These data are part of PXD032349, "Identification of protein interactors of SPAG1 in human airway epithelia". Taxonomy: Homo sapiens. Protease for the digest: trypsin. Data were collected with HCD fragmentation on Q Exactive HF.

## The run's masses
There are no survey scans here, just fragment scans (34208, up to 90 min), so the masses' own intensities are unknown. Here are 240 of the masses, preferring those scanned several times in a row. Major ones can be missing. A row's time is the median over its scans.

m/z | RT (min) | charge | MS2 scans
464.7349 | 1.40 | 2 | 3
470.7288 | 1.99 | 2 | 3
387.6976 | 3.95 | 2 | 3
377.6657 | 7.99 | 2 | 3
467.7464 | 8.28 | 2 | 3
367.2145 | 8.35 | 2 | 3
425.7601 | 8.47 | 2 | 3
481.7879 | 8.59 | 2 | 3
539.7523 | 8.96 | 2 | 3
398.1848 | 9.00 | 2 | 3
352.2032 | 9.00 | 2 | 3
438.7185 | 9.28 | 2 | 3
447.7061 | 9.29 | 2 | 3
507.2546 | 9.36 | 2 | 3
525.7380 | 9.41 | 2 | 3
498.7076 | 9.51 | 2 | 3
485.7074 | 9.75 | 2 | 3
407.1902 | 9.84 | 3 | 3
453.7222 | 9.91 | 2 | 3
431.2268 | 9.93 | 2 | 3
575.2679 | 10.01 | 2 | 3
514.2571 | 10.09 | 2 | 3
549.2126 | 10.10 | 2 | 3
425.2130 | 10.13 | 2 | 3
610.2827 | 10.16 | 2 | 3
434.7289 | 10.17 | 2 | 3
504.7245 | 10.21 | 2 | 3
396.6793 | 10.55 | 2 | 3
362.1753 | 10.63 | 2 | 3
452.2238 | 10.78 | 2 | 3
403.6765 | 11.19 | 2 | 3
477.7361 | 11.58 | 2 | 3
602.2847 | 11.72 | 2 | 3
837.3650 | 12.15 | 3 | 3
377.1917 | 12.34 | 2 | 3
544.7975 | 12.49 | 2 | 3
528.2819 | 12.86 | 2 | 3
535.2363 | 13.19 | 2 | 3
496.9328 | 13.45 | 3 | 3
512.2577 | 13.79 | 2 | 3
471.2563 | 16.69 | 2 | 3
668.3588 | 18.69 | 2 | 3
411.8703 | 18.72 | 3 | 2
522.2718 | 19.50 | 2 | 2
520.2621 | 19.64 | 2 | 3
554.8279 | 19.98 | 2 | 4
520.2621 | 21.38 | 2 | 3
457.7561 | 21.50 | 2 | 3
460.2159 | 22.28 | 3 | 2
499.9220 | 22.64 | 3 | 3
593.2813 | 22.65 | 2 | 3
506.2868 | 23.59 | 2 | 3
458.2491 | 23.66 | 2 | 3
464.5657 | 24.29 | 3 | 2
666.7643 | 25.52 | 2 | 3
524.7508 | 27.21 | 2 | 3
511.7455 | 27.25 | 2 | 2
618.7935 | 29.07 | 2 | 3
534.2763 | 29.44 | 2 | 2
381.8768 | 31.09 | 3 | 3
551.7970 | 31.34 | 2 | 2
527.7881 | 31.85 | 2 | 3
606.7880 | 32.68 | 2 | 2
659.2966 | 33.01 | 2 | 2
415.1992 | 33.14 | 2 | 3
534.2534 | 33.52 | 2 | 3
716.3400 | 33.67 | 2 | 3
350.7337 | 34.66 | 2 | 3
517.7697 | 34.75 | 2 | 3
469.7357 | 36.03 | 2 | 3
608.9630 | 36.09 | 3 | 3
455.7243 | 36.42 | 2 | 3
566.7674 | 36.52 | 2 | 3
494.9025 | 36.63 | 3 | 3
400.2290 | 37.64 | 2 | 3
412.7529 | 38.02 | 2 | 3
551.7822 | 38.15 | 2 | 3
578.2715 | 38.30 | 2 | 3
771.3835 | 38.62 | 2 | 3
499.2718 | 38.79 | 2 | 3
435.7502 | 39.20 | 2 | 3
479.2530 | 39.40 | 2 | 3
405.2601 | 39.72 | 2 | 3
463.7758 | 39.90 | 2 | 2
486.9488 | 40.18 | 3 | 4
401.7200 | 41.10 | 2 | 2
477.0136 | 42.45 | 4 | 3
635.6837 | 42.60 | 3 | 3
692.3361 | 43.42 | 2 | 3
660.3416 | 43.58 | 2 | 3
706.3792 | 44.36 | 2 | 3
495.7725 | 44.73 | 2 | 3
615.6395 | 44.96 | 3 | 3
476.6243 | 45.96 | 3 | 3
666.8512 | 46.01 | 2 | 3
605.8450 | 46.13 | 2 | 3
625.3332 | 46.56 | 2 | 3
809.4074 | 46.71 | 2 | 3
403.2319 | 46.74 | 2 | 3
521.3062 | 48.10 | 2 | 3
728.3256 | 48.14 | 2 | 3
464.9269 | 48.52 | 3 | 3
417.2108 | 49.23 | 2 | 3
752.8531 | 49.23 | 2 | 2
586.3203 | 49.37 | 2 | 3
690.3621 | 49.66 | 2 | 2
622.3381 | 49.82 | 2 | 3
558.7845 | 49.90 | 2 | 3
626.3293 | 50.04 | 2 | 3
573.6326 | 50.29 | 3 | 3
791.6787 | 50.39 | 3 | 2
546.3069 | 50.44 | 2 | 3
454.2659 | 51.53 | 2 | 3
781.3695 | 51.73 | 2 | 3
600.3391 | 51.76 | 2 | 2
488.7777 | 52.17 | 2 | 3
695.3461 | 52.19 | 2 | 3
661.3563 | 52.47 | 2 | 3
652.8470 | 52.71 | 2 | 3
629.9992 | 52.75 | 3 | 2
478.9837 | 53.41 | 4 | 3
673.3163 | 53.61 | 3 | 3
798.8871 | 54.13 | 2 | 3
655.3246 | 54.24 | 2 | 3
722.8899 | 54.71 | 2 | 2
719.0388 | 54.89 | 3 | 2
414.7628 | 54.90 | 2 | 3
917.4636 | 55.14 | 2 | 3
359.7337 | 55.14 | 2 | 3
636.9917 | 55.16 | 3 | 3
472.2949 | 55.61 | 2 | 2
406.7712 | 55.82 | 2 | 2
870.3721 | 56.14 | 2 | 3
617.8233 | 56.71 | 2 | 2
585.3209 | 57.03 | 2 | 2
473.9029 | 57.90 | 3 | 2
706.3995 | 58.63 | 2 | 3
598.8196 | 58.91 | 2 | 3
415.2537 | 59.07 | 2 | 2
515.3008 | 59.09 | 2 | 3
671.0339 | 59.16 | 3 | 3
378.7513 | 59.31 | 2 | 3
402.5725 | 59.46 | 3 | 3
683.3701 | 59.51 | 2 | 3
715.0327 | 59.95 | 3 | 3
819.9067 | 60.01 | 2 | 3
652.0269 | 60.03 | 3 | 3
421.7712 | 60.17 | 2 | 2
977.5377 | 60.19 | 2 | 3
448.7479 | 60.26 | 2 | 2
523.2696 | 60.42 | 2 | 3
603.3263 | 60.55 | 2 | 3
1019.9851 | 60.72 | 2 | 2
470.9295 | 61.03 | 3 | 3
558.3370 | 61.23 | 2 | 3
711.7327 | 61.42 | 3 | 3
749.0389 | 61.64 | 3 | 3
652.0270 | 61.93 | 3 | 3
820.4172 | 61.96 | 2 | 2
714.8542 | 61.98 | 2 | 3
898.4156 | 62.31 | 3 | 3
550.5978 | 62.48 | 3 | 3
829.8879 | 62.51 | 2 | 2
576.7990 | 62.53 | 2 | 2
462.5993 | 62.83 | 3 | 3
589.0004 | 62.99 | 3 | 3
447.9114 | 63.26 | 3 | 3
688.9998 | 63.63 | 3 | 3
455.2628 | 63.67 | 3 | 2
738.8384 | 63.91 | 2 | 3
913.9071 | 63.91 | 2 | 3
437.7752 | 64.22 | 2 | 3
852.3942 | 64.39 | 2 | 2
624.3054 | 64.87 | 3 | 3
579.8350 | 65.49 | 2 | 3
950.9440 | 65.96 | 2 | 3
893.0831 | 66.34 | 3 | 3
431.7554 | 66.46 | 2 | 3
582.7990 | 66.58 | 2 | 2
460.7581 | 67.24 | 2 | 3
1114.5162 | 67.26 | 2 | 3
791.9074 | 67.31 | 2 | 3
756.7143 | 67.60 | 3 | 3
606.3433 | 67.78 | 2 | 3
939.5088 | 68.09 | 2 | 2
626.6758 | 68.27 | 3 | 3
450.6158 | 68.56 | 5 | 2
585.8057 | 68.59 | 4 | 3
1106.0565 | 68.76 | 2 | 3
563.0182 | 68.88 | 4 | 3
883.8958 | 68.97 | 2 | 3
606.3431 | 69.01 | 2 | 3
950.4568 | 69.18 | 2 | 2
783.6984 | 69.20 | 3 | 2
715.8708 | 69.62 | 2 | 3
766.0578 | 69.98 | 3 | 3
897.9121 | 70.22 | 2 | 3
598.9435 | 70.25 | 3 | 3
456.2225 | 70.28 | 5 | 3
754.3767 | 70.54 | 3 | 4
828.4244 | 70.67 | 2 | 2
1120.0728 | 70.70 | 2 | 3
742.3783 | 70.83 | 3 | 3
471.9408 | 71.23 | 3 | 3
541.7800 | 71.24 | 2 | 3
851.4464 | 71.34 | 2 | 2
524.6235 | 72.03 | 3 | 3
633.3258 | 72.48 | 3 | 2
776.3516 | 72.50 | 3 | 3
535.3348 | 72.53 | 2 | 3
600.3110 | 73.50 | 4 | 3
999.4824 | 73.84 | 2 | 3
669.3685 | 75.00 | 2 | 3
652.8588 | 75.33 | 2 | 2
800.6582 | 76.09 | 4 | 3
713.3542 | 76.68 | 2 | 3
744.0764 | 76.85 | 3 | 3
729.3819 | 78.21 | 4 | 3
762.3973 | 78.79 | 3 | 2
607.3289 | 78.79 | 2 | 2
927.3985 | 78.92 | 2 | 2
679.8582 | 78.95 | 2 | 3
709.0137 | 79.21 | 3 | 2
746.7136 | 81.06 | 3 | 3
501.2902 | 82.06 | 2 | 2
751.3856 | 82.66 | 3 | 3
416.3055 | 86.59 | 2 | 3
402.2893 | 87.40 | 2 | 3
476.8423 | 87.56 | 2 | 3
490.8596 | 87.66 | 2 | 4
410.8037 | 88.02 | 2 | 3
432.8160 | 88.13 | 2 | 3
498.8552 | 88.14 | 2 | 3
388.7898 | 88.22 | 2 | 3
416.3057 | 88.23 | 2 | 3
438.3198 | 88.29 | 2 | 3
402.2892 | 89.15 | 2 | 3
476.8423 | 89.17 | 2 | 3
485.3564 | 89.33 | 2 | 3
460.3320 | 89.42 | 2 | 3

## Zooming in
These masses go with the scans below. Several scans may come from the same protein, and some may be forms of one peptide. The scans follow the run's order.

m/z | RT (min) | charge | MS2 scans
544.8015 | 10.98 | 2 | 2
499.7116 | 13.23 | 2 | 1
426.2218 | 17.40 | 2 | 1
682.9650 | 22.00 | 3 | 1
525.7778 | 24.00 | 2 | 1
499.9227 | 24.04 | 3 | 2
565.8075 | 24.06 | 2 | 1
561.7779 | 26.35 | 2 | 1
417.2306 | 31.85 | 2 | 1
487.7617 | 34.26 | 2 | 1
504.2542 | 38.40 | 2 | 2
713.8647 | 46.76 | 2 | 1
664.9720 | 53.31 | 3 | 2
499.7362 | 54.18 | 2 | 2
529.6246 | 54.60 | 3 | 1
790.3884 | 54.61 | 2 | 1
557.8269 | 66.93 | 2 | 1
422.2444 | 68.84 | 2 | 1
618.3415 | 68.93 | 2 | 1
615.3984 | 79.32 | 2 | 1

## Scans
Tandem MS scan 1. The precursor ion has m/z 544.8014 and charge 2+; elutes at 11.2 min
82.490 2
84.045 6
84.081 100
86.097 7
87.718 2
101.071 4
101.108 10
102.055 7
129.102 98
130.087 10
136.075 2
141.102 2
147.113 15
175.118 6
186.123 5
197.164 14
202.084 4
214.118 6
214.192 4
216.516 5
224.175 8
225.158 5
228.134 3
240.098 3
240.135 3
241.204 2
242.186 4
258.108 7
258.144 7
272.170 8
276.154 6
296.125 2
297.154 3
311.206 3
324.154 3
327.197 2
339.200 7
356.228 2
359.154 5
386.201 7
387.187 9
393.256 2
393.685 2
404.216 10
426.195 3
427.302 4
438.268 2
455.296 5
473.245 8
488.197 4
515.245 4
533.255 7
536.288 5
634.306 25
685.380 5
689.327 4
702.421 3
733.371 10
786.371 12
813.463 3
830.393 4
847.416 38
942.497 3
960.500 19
Peptide: KLNVTEQEK
Reliability: secure
From: Alpha-enolase (ENO1, P06733)
Matched peaks: 84.081 (imm(K-NH3)); 129.102 (y1-H2O); 847.416 (y7); 634.306 (y5); 960.500 (y8); 147.113 (y1); 733.371 (y6); 130.087 (y1-NH3); 101.108 (a1); 404.216 (y3); 387.187 (y3-NH3); 224.175 (b2-H2O); 533.255 (y4); 102.055 (imm(E)); 386.201 (y3-H2O); 258.108 (internal EQ); 86.097 (imm(L/I)); 258.144 (y2-H2O); 339.200 (b3-NH3); 84.045 (imm(E-H2O)); 214.118 (internal NV); 276.154 (y2); 186.123 (internal NV-CO); 359.154 (internal TEQ); 536.288 (prec-NH3 2+); 685.380 (b6); 455.296 (b4); 225.158 (b2-NH3); 427.302 (a4); 214.192 (a2); 830.393 (y7-NH3); 515.245 (y4-H2O); 101.071 (imm(Q)); 242.186 (b2); 488.197 (internal TEQE); 240.098 (internal EQ-H2O); 228.134 (internal LN); 942.497 (b8); 356.228 (b3); 438.268 (b4-NH3)

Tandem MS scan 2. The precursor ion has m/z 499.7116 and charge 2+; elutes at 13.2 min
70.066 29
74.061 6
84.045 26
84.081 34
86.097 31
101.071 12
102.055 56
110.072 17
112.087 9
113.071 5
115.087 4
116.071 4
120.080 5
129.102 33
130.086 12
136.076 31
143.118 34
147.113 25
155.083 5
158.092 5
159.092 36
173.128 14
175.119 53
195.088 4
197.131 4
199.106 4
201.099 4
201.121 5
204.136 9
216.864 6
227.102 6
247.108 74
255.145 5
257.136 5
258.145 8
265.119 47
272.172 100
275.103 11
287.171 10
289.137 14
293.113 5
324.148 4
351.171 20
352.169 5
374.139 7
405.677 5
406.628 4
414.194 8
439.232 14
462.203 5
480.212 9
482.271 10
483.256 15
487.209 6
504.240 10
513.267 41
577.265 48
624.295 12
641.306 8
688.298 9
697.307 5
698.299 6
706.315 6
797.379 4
Peptide: EYEPEM[Oxidation]GK
Reliability: secure
From: Sarcoplasmic/endoplasmic reticulum calcium ATPase 2 (ATP2A2, P16615) (or a close relative)
Matched peaks: 102.055 (a1); 577.265 (y5); 265.119 (a2); 513.267 (y5-CH4SO); 84.081 (imm(K-NH3)); 129.102 (y1-H2O); 136.076 (imm(Y)); 70.066 (imm(P)); 84.045 (imm(E-H2O)); 147.113 (y1); 351.171 (y3); 289.137 (y5 2+); 130.086 (y1-NH3); 275.103 (b2-H2O); 287.171 (y3-CH4SO); 480.212 (y4); 688.298 (y6-H2O); 204.136 (y2); 374.139 (internal PEM[Oxidation]); 706.315 (y6); 462.203 (y4-H2O); 293.113 (b2); 257.136 (y5-CH4SO 2+)

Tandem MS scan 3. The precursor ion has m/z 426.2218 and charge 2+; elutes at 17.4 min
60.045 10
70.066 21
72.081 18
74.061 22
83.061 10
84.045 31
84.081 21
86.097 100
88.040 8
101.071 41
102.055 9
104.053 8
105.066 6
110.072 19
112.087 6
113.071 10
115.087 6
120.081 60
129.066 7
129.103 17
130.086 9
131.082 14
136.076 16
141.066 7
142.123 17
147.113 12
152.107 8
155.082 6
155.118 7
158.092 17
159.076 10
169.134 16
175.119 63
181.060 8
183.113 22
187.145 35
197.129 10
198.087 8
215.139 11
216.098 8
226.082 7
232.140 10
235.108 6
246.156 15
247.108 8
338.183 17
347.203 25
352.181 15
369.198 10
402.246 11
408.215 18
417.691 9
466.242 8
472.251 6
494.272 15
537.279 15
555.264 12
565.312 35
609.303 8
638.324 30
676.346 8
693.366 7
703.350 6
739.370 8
Peptide: ASQYNIR
Reliability: probable
From: NEDD8-activating enzyme E1 catalytic subunit (UBA3, Q8TBC4)
Matched peaks: 86.097 (imm(L/I)); 175.119 (y1); 101.071 (imm(Q)); 565.312 (y4); 84.045 (imm(Q-NH3)); 158.092 (y1-NH3); 136.076 (imm(Y)); 131.082 (a2); 402.246 (y3); 159.076 (b2); 60.045 (imm(S)); 676.346 (y5-NH3); 693.366 (y5); 141.066 (b2-H2O); 112.087 (imm(R-NH3))
Likely interfering peptide: LTTAQYR (2+), giving 215.139 (b2); 338.183 (y2); 466.242 (y3); 537.279 (y4); 638.324 (y5); 739.370 (y6)

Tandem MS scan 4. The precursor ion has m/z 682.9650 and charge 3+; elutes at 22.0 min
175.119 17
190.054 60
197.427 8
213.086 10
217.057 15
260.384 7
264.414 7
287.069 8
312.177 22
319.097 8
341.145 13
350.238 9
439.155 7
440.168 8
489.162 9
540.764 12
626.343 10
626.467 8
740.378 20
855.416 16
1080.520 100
Peptide: [Acetyl]-M[Oxidation]ETSASSSQPQDNSQVHR
Reliability: probable
From: Transmembrane protein 40 (TMEM40, Q8WWA1)
Matched peaks: 1080.520 (y9); 190.054 (b1); 312.177 (y2); 740.378 (y6); 175.119 (y1); 855.416 (y7); 341.145 (internal PQD); 540.764 (y9 2+); 626.343 (y5); 489.162 (b4-H2O); 319.097 (b2)

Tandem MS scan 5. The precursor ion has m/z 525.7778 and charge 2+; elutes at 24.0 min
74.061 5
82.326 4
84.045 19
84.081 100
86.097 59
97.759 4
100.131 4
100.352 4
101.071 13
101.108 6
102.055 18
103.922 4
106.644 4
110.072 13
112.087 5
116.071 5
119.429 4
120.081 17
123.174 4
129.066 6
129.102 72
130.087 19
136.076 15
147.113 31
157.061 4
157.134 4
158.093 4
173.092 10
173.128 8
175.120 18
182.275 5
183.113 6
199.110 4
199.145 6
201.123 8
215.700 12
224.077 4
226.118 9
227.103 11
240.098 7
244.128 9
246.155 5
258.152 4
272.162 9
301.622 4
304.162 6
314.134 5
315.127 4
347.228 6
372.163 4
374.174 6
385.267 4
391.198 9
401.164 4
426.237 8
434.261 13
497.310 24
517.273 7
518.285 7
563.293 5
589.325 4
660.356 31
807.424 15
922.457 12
Peptide: KDFPESSLK
Reliability: secure
From: Fibroblast growth factor-binding protein 1 (FGFBP1, Q14512)
Matched peaks: 84.081 (imm(K-NH3)); 129.102 (y1-H2O); 86.097 (imm(L/I)); 660.356 (y6); 147.113 (y1); 130.087 (y1-NH3); 84.045 (imm(E-H2O)); 102.055 (imm(E)); 120.081 (imm(F)); 807.424 (y7); 434.261 (y4); 922.457 (y8); 227.103 (b2-NH3); 244.128 (b2); 391.198 (b3); 226.118 (b2-H2O); 101.108 (a1); 374.174 (b3-NH3); 347.228 (y3); 314.134 (internal PES); 401.164 (internal PESS)

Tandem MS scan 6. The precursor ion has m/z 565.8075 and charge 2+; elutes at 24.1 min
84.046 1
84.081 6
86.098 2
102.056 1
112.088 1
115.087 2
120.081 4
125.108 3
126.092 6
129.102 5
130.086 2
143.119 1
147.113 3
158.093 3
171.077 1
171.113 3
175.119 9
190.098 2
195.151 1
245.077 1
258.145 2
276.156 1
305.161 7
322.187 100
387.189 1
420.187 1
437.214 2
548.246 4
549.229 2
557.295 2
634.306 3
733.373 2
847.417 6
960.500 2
Peptide: [Acetyl]-KLNVTEQEK
Reliability: outside chance
From: Alpha-enolase (ENO1, P06733), if the peptide is right
Matched peaks: 84.081 (imm(K-NH3)); 847.417 (y7); 129.102 (y1-H2O); 171.113 (b1); 147.113 (y1); 634.306 (y5); 960.500 (y8); 130.086 (y1-NH3); 733.373 (y6); 258.145 (y2-H2O); 86.098 (imm(L/I)); 557.295 (prec-NH3 2+); 143.119 (a1); 102.056 (imm(E)); 84.046 (imm(E-H2O)); 387.189 (y3-NH3); 276.156 (y2)

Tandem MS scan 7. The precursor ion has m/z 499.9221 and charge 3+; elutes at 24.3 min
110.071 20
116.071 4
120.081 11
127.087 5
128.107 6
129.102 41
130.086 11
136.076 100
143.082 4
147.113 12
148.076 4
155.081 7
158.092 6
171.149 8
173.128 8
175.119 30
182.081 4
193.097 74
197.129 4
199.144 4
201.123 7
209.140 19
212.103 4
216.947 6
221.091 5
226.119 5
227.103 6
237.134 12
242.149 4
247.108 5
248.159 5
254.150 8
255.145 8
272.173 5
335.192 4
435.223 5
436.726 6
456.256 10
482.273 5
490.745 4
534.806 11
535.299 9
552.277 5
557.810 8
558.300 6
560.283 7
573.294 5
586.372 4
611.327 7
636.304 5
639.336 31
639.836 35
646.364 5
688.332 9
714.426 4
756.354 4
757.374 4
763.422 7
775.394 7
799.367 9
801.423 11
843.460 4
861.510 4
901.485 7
Peptide: unassigned

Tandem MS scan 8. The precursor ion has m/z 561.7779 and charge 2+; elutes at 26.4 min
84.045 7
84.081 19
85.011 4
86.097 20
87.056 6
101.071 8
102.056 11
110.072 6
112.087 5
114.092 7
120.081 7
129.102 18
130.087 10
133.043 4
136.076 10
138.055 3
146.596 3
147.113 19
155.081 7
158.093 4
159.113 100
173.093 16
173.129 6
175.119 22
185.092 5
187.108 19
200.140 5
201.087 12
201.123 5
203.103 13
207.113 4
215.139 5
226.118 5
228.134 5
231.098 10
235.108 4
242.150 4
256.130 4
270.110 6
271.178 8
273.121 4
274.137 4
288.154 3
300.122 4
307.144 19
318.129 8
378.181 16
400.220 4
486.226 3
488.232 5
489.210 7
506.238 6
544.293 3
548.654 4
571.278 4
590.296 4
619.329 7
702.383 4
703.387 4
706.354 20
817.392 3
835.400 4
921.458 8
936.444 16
Peptide: SVTESLQAC[Carbamidomethyl]K
Reliability: probable
Close rivals: SVTESIQAC[Carbamidomethyl]K (outside chance)
From: Alpha-enolase (ENO1, P06733) (or a close relative)
Matched peaks for the leading candidate: 159.113 (a2); 706.354 (y6); 86.097 (imm(L/I)); 307.144 (y2); 187.108 (b2); 84.081 (imm(K-NH3)); 147.113 (y1); 129.102 (y1-H2O); 936.444 (y8); 378.181 (y3); 203.103 (internal TE-CO); 102.056 (imm(E)); 231.098 (internal TE); 130.087 (y1-NH3); 101.071 (imm(Q)); 318.129 (internal TES); 489.210 (y4-NH3); 619.329 (y5); 84.045 (imm(E-H2O)); 173.129 (internal VT-CO); 506.238 (y4); 201.123 (internal VT); 488.232 (y4-H2O); 835.400 (y7); 242.150 (internal LQ); 400.220 (internal SLQA); 300.122 (internal TES-H2O); 133.043 (imm(C(cam))); 288.154 (b3); 817.392 (y7-H2O); 486.226 (b5-H2O)

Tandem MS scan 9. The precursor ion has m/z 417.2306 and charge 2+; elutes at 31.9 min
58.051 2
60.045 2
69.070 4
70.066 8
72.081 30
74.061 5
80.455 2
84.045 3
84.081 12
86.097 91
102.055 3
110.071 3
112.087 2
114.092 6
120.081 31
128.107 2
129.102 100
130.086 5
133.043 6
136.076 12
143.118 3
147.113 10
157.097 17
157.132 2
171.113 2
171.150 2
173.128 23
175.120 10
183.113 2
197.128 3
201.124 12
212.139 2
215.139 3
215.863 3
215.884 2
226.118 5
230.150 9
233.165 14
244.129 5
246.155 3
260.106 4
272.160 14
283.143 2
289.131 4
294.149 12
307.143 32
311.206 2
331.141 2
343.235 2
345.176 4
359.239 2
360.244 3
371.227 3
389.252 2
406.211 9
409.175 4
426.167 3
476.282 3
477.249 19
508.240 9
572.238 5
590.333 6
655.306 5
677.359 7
Peptide: GVSLAVC[Carbamidomethyl]K
Reliability: secure
From: Alpha-enolase (ENO1, P06733) (or a close relative)
Matched peaks: 129.102 (a2); 86.097 (imm(L/I)); 307.143 (y2); 72.081 (imm(V)); 173.128 (internal SL-CO); 477.249 (y4); 157.097 (b2); 272.160 (internal SLA); 84.081 (imm(K-NH3)); 201.124 (internal SL); 147.113 (y1); 406.211 (y3); 677.359 (y6); 133.043 (imm(C(cam))); 590.333 (y5); 226.118 (b3-H2O); 244.129 (b3); 130.086 (y1-NH3); 289.131 (y2-H2O); 260.106 (internal VC[Carbamidomethyl]); 143.118 (internal AV-CO); 371.227 (internal VSLA); 171.113 (internal AV); 183.113 (internal SL-H2O); 60.045 (imm(S)); 331.141 (internal AVC[Carbamidomethyl])

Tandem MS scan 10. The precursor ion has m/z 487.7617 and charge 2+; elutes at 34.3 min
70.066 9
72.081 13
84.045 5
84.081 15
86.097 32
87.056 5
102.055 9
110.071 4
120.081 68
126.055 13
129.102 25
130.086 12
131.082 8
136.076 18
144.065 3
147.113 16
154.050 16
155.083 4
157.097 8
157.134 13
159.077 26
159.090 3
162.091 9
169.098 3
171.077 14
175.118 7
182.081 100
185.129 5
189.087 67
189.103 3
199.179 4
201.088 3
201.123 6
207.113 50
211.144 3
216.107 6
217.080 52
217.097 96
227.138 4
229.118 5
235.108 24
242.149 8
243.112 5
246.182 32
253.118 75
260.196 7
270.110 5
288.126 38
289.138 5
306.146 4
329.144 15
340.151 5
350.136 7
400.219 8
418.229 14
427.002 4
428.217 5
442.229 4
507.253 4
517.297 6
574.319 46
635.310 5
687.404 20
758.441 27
Peptide: SEALGVGDVK
Reliability: secure
From: Testin (TES, Q9UGI8)
Matched peaks: 189.087 (a2); 217.080 (b2); 574.319 (y6); 246.182 (y2); 86.097 (imm(L/I)); 758.441 (y8); 129.102 (y1-H2O); 687.404 (y7); 147.113 (y1); 329.144 (internal GVGD); 84.081 (imm(K-NH3)); 418.229 (y4); 72.081 (imm(V)); 130.086 (y1-NH3); 102.055 (imm(E)); 400.219 (y4-H2O); 242.149 (internal ALG); 517.297 (y5); 270.110 (b3-H2O); 84.045 (imm(E-H2O))

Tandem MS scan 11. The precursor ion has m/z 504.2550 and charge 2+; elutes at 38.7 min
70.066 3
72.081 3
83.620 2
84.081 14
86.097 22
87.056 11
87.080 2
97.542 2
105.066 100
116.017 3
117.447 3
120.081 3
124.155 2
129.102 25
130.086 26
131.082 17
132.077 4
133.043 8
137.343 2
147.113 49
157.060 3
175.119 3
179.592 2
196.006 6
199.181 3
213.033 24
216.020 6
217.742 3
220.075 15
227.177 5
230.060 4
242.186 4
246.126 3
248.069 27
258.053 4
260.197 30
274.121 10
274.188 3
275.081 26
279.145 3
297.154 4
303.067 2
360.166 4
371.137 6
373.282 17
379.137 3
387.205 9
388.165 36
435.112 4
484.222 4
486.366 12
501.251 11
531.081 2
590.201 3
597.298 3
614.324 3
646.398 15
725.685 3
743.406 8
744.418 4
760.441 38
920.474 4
Peptide: SC[Carbamidomethyl]NC[Carbamidomethyl]LLLK
Reliability: secure
From: Alpha-enolase (ENO1, P06733)
Matched peaks: 147.113 (y1); 760.441 (y6); 388.165 (internal NC[Carbamidomethyl]L); 260.197 (y2); 248.069 (b2); 130.086 (y1-NH3); 129.102 (y1-H2O); 86.097 (imm(L/I)); 373.282 (y3); 646.398 (y5); 220.075 (a2); 84.081 (imm(K-NH3)); 486.366 (y4); 501.251 (internal NC[Carbamidomethyl]LL); 87.056 (imm(N)); 387.205 (internal C[Carbamidomethyl]LL); 133.043 (imm(C(cam))); 242.186 (y2-H2O); 435.112 (internal C[Carbamidomethyl]NC[Carbamidomethyl]); 920.474 (y7); 230.060 (b2-H2O)

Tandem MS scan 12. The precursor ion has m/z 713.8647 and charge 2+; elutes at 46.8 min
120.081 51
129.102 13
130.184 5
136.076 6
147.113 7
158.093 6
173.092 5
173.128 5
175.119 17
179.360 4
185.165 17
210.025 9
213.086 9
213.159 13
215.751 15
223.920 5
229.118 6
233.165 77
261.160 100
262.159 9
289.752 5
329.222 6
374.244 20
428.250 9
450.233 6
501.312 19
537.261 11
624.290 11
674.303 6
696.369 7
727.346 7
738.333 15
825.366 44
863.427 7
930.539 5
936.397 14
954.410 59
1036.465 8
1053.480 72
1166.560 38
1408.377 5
Peptide: LFIVESNSSSSTR
Reliability: secure
From: Glutamate--cysteine ligase regulatory subunit (GCLM, P48507)
Matched peaks: 261.160 (b2); 233.165 (a2); 1053.480 (y10); 954.410 (y9); 120.081 (imm(F)); 825.366 (y8); 1166.560 (y11); 374.244 (b3); 175.119 (y1); 185.165 (internal IV-CO); 738.333 (y7); 936.397 (y9-H2O); 213.159 (internal IV); 624.290 (y6); 537.261 (y5); 1036.465 (y10-NH3); 450.233 (y4); 229.118 (internal VE); 158.093 (y1-NH3)

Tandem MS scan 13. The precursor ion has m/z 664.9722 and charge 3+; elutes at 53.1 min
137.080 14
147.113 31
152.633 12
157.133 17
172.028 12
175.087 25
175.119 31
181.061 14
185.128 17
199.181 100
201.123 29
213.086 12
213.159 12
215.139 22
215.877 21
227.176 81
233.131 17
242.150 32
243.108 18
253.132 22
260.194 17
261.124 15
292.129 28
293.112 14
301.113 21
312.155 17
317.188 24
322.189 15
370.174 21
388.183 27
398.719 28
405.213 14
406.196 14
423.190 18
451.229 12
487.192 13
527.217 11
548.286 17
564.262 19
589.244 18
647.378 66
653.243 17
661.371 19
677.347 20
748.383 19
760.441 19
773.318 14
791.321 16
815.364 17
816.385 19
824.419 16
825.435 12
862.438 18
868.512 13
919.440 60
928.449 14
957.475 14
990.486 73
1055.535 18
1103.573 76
Peptide: no peptide assigned

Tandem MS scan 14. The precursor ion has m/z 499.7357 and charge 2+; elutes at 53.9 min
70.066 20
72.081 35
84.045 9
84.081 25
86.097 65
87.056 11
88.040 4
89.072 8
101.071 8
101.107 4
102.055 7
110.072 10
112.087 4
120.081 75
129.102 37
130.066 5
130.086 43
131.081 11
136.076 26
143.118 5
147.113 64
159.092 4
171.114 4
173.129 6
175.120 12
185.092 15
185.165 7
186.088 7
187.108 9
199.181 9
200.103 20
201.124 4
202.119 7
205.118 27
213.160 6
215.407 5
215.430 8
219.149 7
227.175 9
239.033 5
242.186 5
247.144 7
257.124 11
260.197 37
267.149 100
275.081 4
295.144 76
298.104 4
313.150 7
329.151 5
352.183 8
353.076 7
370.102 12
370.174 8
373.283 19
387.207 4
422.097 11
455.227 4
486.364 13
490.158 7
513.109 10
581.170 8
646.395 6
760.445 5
Compared with scan 11, the neutral mass is about 9.04 Da lighter. Shared peaks include that scan's y1, y2, y3, y4, y5 and y6. Moved by the same mass: scan 11's b2 to 239.033.
Peptide: SC[Trioxidation]NC[Carbamidomethyl]LLLK
Reliability: probable
From: Alpha-enolase (ENO1, P06733)
Matched peaks: 86.097 (imm(L/I)); 147.113 (y1); 130.086 (y1-NH3); 129.102 (y1-H2O); 260.197 (y2); 84.081 (imm(K-NH3)); 373.283 (y3); 486.364 (y4); 87.056 (imm(N)); 513.109 (b4); 353.076 (b3); 646.395 (y5); 760.445 (y6); 242.186 (y2-H2O); 239.033 (b2); 387.207 (internal C[Carbamidomethyl]LL); 101.107 (imm(K))

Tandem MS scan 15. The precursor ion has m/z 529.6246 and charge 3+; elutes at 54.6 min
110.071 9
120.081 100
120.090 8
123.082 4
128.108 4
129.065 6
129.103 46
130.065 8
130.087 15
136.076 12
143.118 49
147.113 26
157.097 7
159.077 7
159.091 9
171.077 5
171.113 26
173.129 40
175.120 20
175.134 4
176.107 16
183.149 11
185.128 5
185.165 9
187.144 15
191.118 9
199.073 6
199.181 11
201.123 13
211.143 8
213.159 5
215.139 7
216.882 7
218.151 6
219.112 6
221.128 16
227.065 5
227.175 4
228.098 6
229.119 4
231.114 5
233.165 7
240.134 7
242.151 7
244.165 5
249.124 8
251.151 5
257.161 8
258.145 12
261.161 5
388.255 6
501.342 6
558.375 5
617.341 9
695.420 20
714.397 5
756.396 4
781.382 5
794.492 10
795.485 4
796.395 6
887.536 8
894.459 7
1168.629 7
Peptide: VAFTGSTEVGHLIQK
Reliability: probable
From: Aldehyde dehydrogenase X, mitochondrial (ALDH1B1, P30837)
Matched peaks: 120.081 (imm(F)); 143.118 (a2); 129.103 (y1-H2O); 147.113 (y1); 171.113 (b2); 695.420 (y6); 130.087 (y1-NH3); 258.145 (y2-NH3); 794.492 (y7); 110.071 (imm(H)); 257.161 (y2-H2O); 1168.629 (y11); 388.255 (y3); 501.342 (y4)

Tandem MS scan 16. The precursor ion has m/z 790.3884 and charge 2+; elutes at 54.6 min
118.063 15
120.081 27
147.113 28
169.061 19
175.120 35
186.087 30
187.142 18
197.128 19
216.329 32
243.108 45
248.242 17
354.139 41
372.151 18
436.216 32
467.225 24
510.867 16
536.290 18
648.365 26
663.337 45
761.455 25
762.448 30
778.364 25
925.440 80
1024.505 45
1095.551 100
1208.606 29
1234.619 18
Peptide: EGGQIAVFDATNTTR
Reliability: secure
From: 6-phosphofructo-2-kinase/fructose-2,6-bisphosphatase 3 (PFKFB3, Q16875)
Matched peaks: 1095.551 (y10); 925.440 (y8); 243.108 (internal GGQ); 1024.505 (y9); 663.337 (y6); 354.139 (b4-H2O); 175.120 (y1); 186.087 (internal GQ); 1208.606 (y11); 120.081 (imm(F)); 778.364 (y7); 467.225 (b5-H2O); 169.061 (b2-H2O); 372.151 (b4)

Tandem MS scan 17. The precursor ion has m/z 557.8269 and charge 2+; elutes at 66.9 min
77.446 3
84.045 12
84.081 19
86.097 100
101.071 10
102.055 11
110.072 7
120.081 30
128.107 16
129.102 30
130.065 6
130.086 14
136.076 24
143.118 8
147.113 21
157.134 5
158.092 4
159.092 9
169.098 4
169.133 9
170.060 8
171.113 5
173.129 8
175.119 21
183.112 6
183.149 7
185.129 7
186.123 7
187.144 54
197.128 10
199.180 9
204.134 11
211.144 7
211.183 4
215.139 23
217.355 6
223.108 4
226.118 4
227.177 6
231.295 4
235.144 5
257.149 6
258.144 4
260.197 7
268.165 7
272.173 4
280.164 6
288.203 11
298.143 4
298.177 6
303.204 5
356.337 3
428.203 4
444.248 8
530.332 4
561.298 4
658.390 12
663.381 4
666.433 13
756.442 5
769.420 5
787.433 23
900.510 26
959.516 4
Peptide: TLIEQIELR
Reliability: secure
From: Conserved oligomeric Golgi complex subunit 3 (COG3, Q96JB2)
Matched peaks: 86.097 (imm(L/I)); 187.144 (a2); 900.510 (y7); 215.139 (b2); 787.433 (y6); 175.119 (y1); 658.390 (y5); 84.045 (imm(E-H2O)); 102.055 (imm(E)); 288.203 (y2); 197.128 (b2-H2O); 101.071 (imm(Q)); 769.420 (y6-H2O); 530.332 (y4); 158.092 (y1-NH3)

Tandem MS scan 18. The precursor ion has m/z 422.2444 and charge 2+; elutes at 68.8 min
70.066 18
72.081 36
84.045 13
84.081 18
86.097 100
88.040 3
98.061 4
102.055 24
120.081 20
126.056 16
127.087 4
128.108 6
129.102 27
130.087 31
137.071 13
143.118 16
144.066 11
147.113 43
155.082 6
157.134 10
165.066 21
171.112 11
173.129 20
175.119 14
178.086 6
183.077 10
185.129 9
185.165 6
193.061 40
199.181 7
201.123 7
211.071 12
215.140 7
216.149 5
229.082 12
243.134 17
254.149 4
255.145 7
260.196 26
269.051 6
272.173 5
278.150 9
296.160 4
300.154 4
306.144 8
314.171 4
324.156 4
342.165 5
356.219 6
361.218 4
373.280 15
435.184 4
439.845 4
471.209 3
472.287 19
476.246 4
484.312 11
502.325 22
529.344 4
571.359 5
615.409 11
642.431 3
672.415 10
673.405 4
Peptide: [Acetyl]-EGLELLK
Reliability: favoured
Close rivals: [Acetyl]-EGIEILK (outside chance)
From: Alpha-enolase (ENO1, P06733) (or a close relative)
Matched peaks for the leading candidate: 86.097 (imm(L/I)); 147.113 (y1); 130.087 (y1-NH3); 129.102 (y1-H2O); 260.196 (y2); 102.055 (imm(E)); 502.325 (y4); 84.081 (imm(K-NH3)); 373.280 (y3); 84.045 (imm(E-H2O)); 229.082 (b2); 211.071 (b2-H2O); 144.066 (a1); 484.312 (y4-H2O); 615.409 (y5); 356.219 (internal LEL); 342.165 (b3); 324.156 (b3-H2O); 300.154 (internal GLE); 314.171 (a3); 471.209 (b4)

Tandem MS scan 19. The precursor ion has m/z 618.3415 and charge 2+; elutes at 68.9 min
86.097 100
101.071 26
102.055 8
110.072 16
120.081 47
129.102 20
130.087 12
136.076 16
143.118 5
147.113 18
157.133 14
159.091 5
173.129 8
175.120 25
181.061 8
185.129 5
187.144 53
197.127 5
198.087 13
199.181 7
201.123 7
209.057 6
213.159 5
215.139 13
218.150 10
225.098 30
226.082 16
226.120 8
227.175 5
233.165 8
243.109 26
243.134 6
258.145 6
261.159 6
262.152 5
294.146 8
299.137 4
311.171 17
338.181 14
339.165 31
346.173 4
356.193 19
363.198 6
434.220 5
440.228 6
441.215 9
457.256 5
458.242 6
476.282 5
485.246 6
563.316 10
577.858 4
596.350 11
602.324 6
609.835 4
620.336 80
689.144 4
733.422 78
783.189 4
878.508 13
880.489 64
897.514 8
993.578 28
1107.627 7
Peptide: QNLFLGSLTSR
Reliability: secure
From: Mitochondrial import inner membrane translocase subunit TIM50 (TIMM50, Q3ZCQ8)
Matched peaks: 86.097 (imm(L/I)); 620.336 (y6); 733.422 (y7); 880.489 (y8); 187.144 (internal LT-CO); 120.081 (imm(F)); 339.165 (b3-NH3); 225.098 (b2-H2O); 993.578 (y9); 101.071 (a1); 243.109 (b2); 175.120 (y1); 356.193 (b3); 226.082 (b2-NH3); 338.181 (b3-H2O); 215.139 (internal LT); 563.316 (y5); 233.165 (internal LF-CO); 173.129 (internal SL-CO); 201.123 (internal SL); 1107.627 (y10); 363.198 (y3); 602.324 (y6-H2O); 485.246 (b4-H2O); 261.159 (internal LF); 258.145 (internal LGS); 476.282 (y4); 262.152 (y2); 197.127 (internal LT-H2O); 346.173 (y3-NH3); 609.835 (prec-NH3 2+)

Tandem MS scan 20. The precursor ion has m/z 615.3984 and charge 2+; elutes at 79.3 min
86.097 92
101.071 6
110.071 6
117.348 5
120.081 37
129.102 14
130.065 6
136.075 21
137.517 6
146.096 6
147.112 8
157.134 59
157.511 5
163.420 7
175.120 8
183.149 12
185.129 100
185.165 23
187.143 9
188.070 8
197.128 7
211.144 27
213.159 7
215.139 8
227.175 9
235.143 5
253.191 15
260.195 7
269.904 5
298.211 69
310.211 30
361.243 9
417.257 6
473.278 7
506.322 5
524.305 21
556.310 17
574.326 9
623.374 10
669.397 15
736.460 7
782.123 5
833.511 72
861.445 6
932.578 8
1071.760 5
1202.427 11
Peptide: ALLVPLVYTIK
Reliability: secure
From: Cytochrome c1, heme protein, mitochondrial (CYC1, P08574)
Matched peaks: 185.129 (b2); 86.097 (imm(L/I)); 833.511 (y7); 298.211 (b3); 157.134 (a2); 310.211 (internal LVP); 211.144 (internal PL); 185.165 (internal LV-CO); 524.305 (y4); 136.075 (imm(Y)); 129.102 (y1-H2O); 183.149 (internal PL-CO); 623.374 (y5); 361.243 (y3); 187.143 (internal TI-CO); 227.175 (internal LL); 215.139 (internal TI); 932.578 (y8); 147.112 (y1); 197.128 (internal VP); 736.460 (y6); 260.195 (y2); 213.159 (internal LV); 417.257 (y7 2+)

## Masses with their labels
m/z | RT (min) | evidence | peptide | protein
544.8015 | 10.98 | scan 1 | KLNVTEQEK | ENO1
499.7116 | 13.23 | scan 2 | EYEPEM[Oxidation]GK | ATP2A2 (or a close relative)
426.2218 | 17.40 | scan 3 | ASQYNIR | UBA3
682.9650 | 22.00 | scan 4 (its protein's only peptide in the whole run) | [Acetyl]-M[Oxidation]ETSASSSQPQDNSQVHR | TMEM40 (rests on one peptide)
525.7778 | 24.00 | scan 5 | KDFPESSLK | FGFBP1
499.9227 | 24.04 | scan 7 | not assigned | -
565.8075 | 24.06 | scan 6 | [Acetyl]-KLNVTEQEK (only a guess) | ENO1, if the peptide is right
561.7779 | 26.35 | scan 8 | SVTESLQAC[Carbamidomethyl]K | ENO1 (or a close relative)
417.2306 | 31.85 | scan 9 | GVSLAVC[Carbamidomethyl]K | ENO1 (or a close relative)
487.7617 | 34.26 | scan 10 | SEALGVGDVK | TES
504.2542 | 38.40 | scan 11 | SC[Carbamidomethyl]NC[Carbamidomethyl]LLLK | ENO1
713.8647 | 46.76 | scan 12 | LFIVESNSSSSTR | GCLM
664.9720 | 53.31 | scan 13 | not assigned | -
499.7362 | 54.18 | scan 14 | SC[Trioxidation]NC[Carbamidomethyl]LLLK | ENO1
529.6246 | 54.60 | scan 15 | VAFTGSTEVGHLIQK | ALDH1B1
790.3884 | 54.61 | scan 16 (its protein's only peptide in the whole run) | EGGQIAVFDATNTTR | PFKFB3 (rests on one peptide)
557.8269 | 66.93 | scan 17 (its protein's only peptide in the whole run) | TLIEQIELR | COG3 (rests on one peptide)
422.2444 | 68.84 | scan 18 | [Acetyl]-EGLELLK (I or L uncertain) | ENO1 (or a close relative)
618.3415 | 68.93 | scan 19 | QNLFLGSLTSR | TIMM50
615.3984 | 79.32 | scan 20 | ALLVPLVYTIK | CYC1

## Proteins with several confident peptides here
- Scans 1, 8, 9, 11, 14 and 18: 5 peptides of Alpha-enolase (ENO1, P06733). These scans cover residues 81-89, 113-120, 222-228, 336-343 and 349-358 of its 434 residues. 3 of the peptides could also come from a close relative. Scan 6 may belong here too.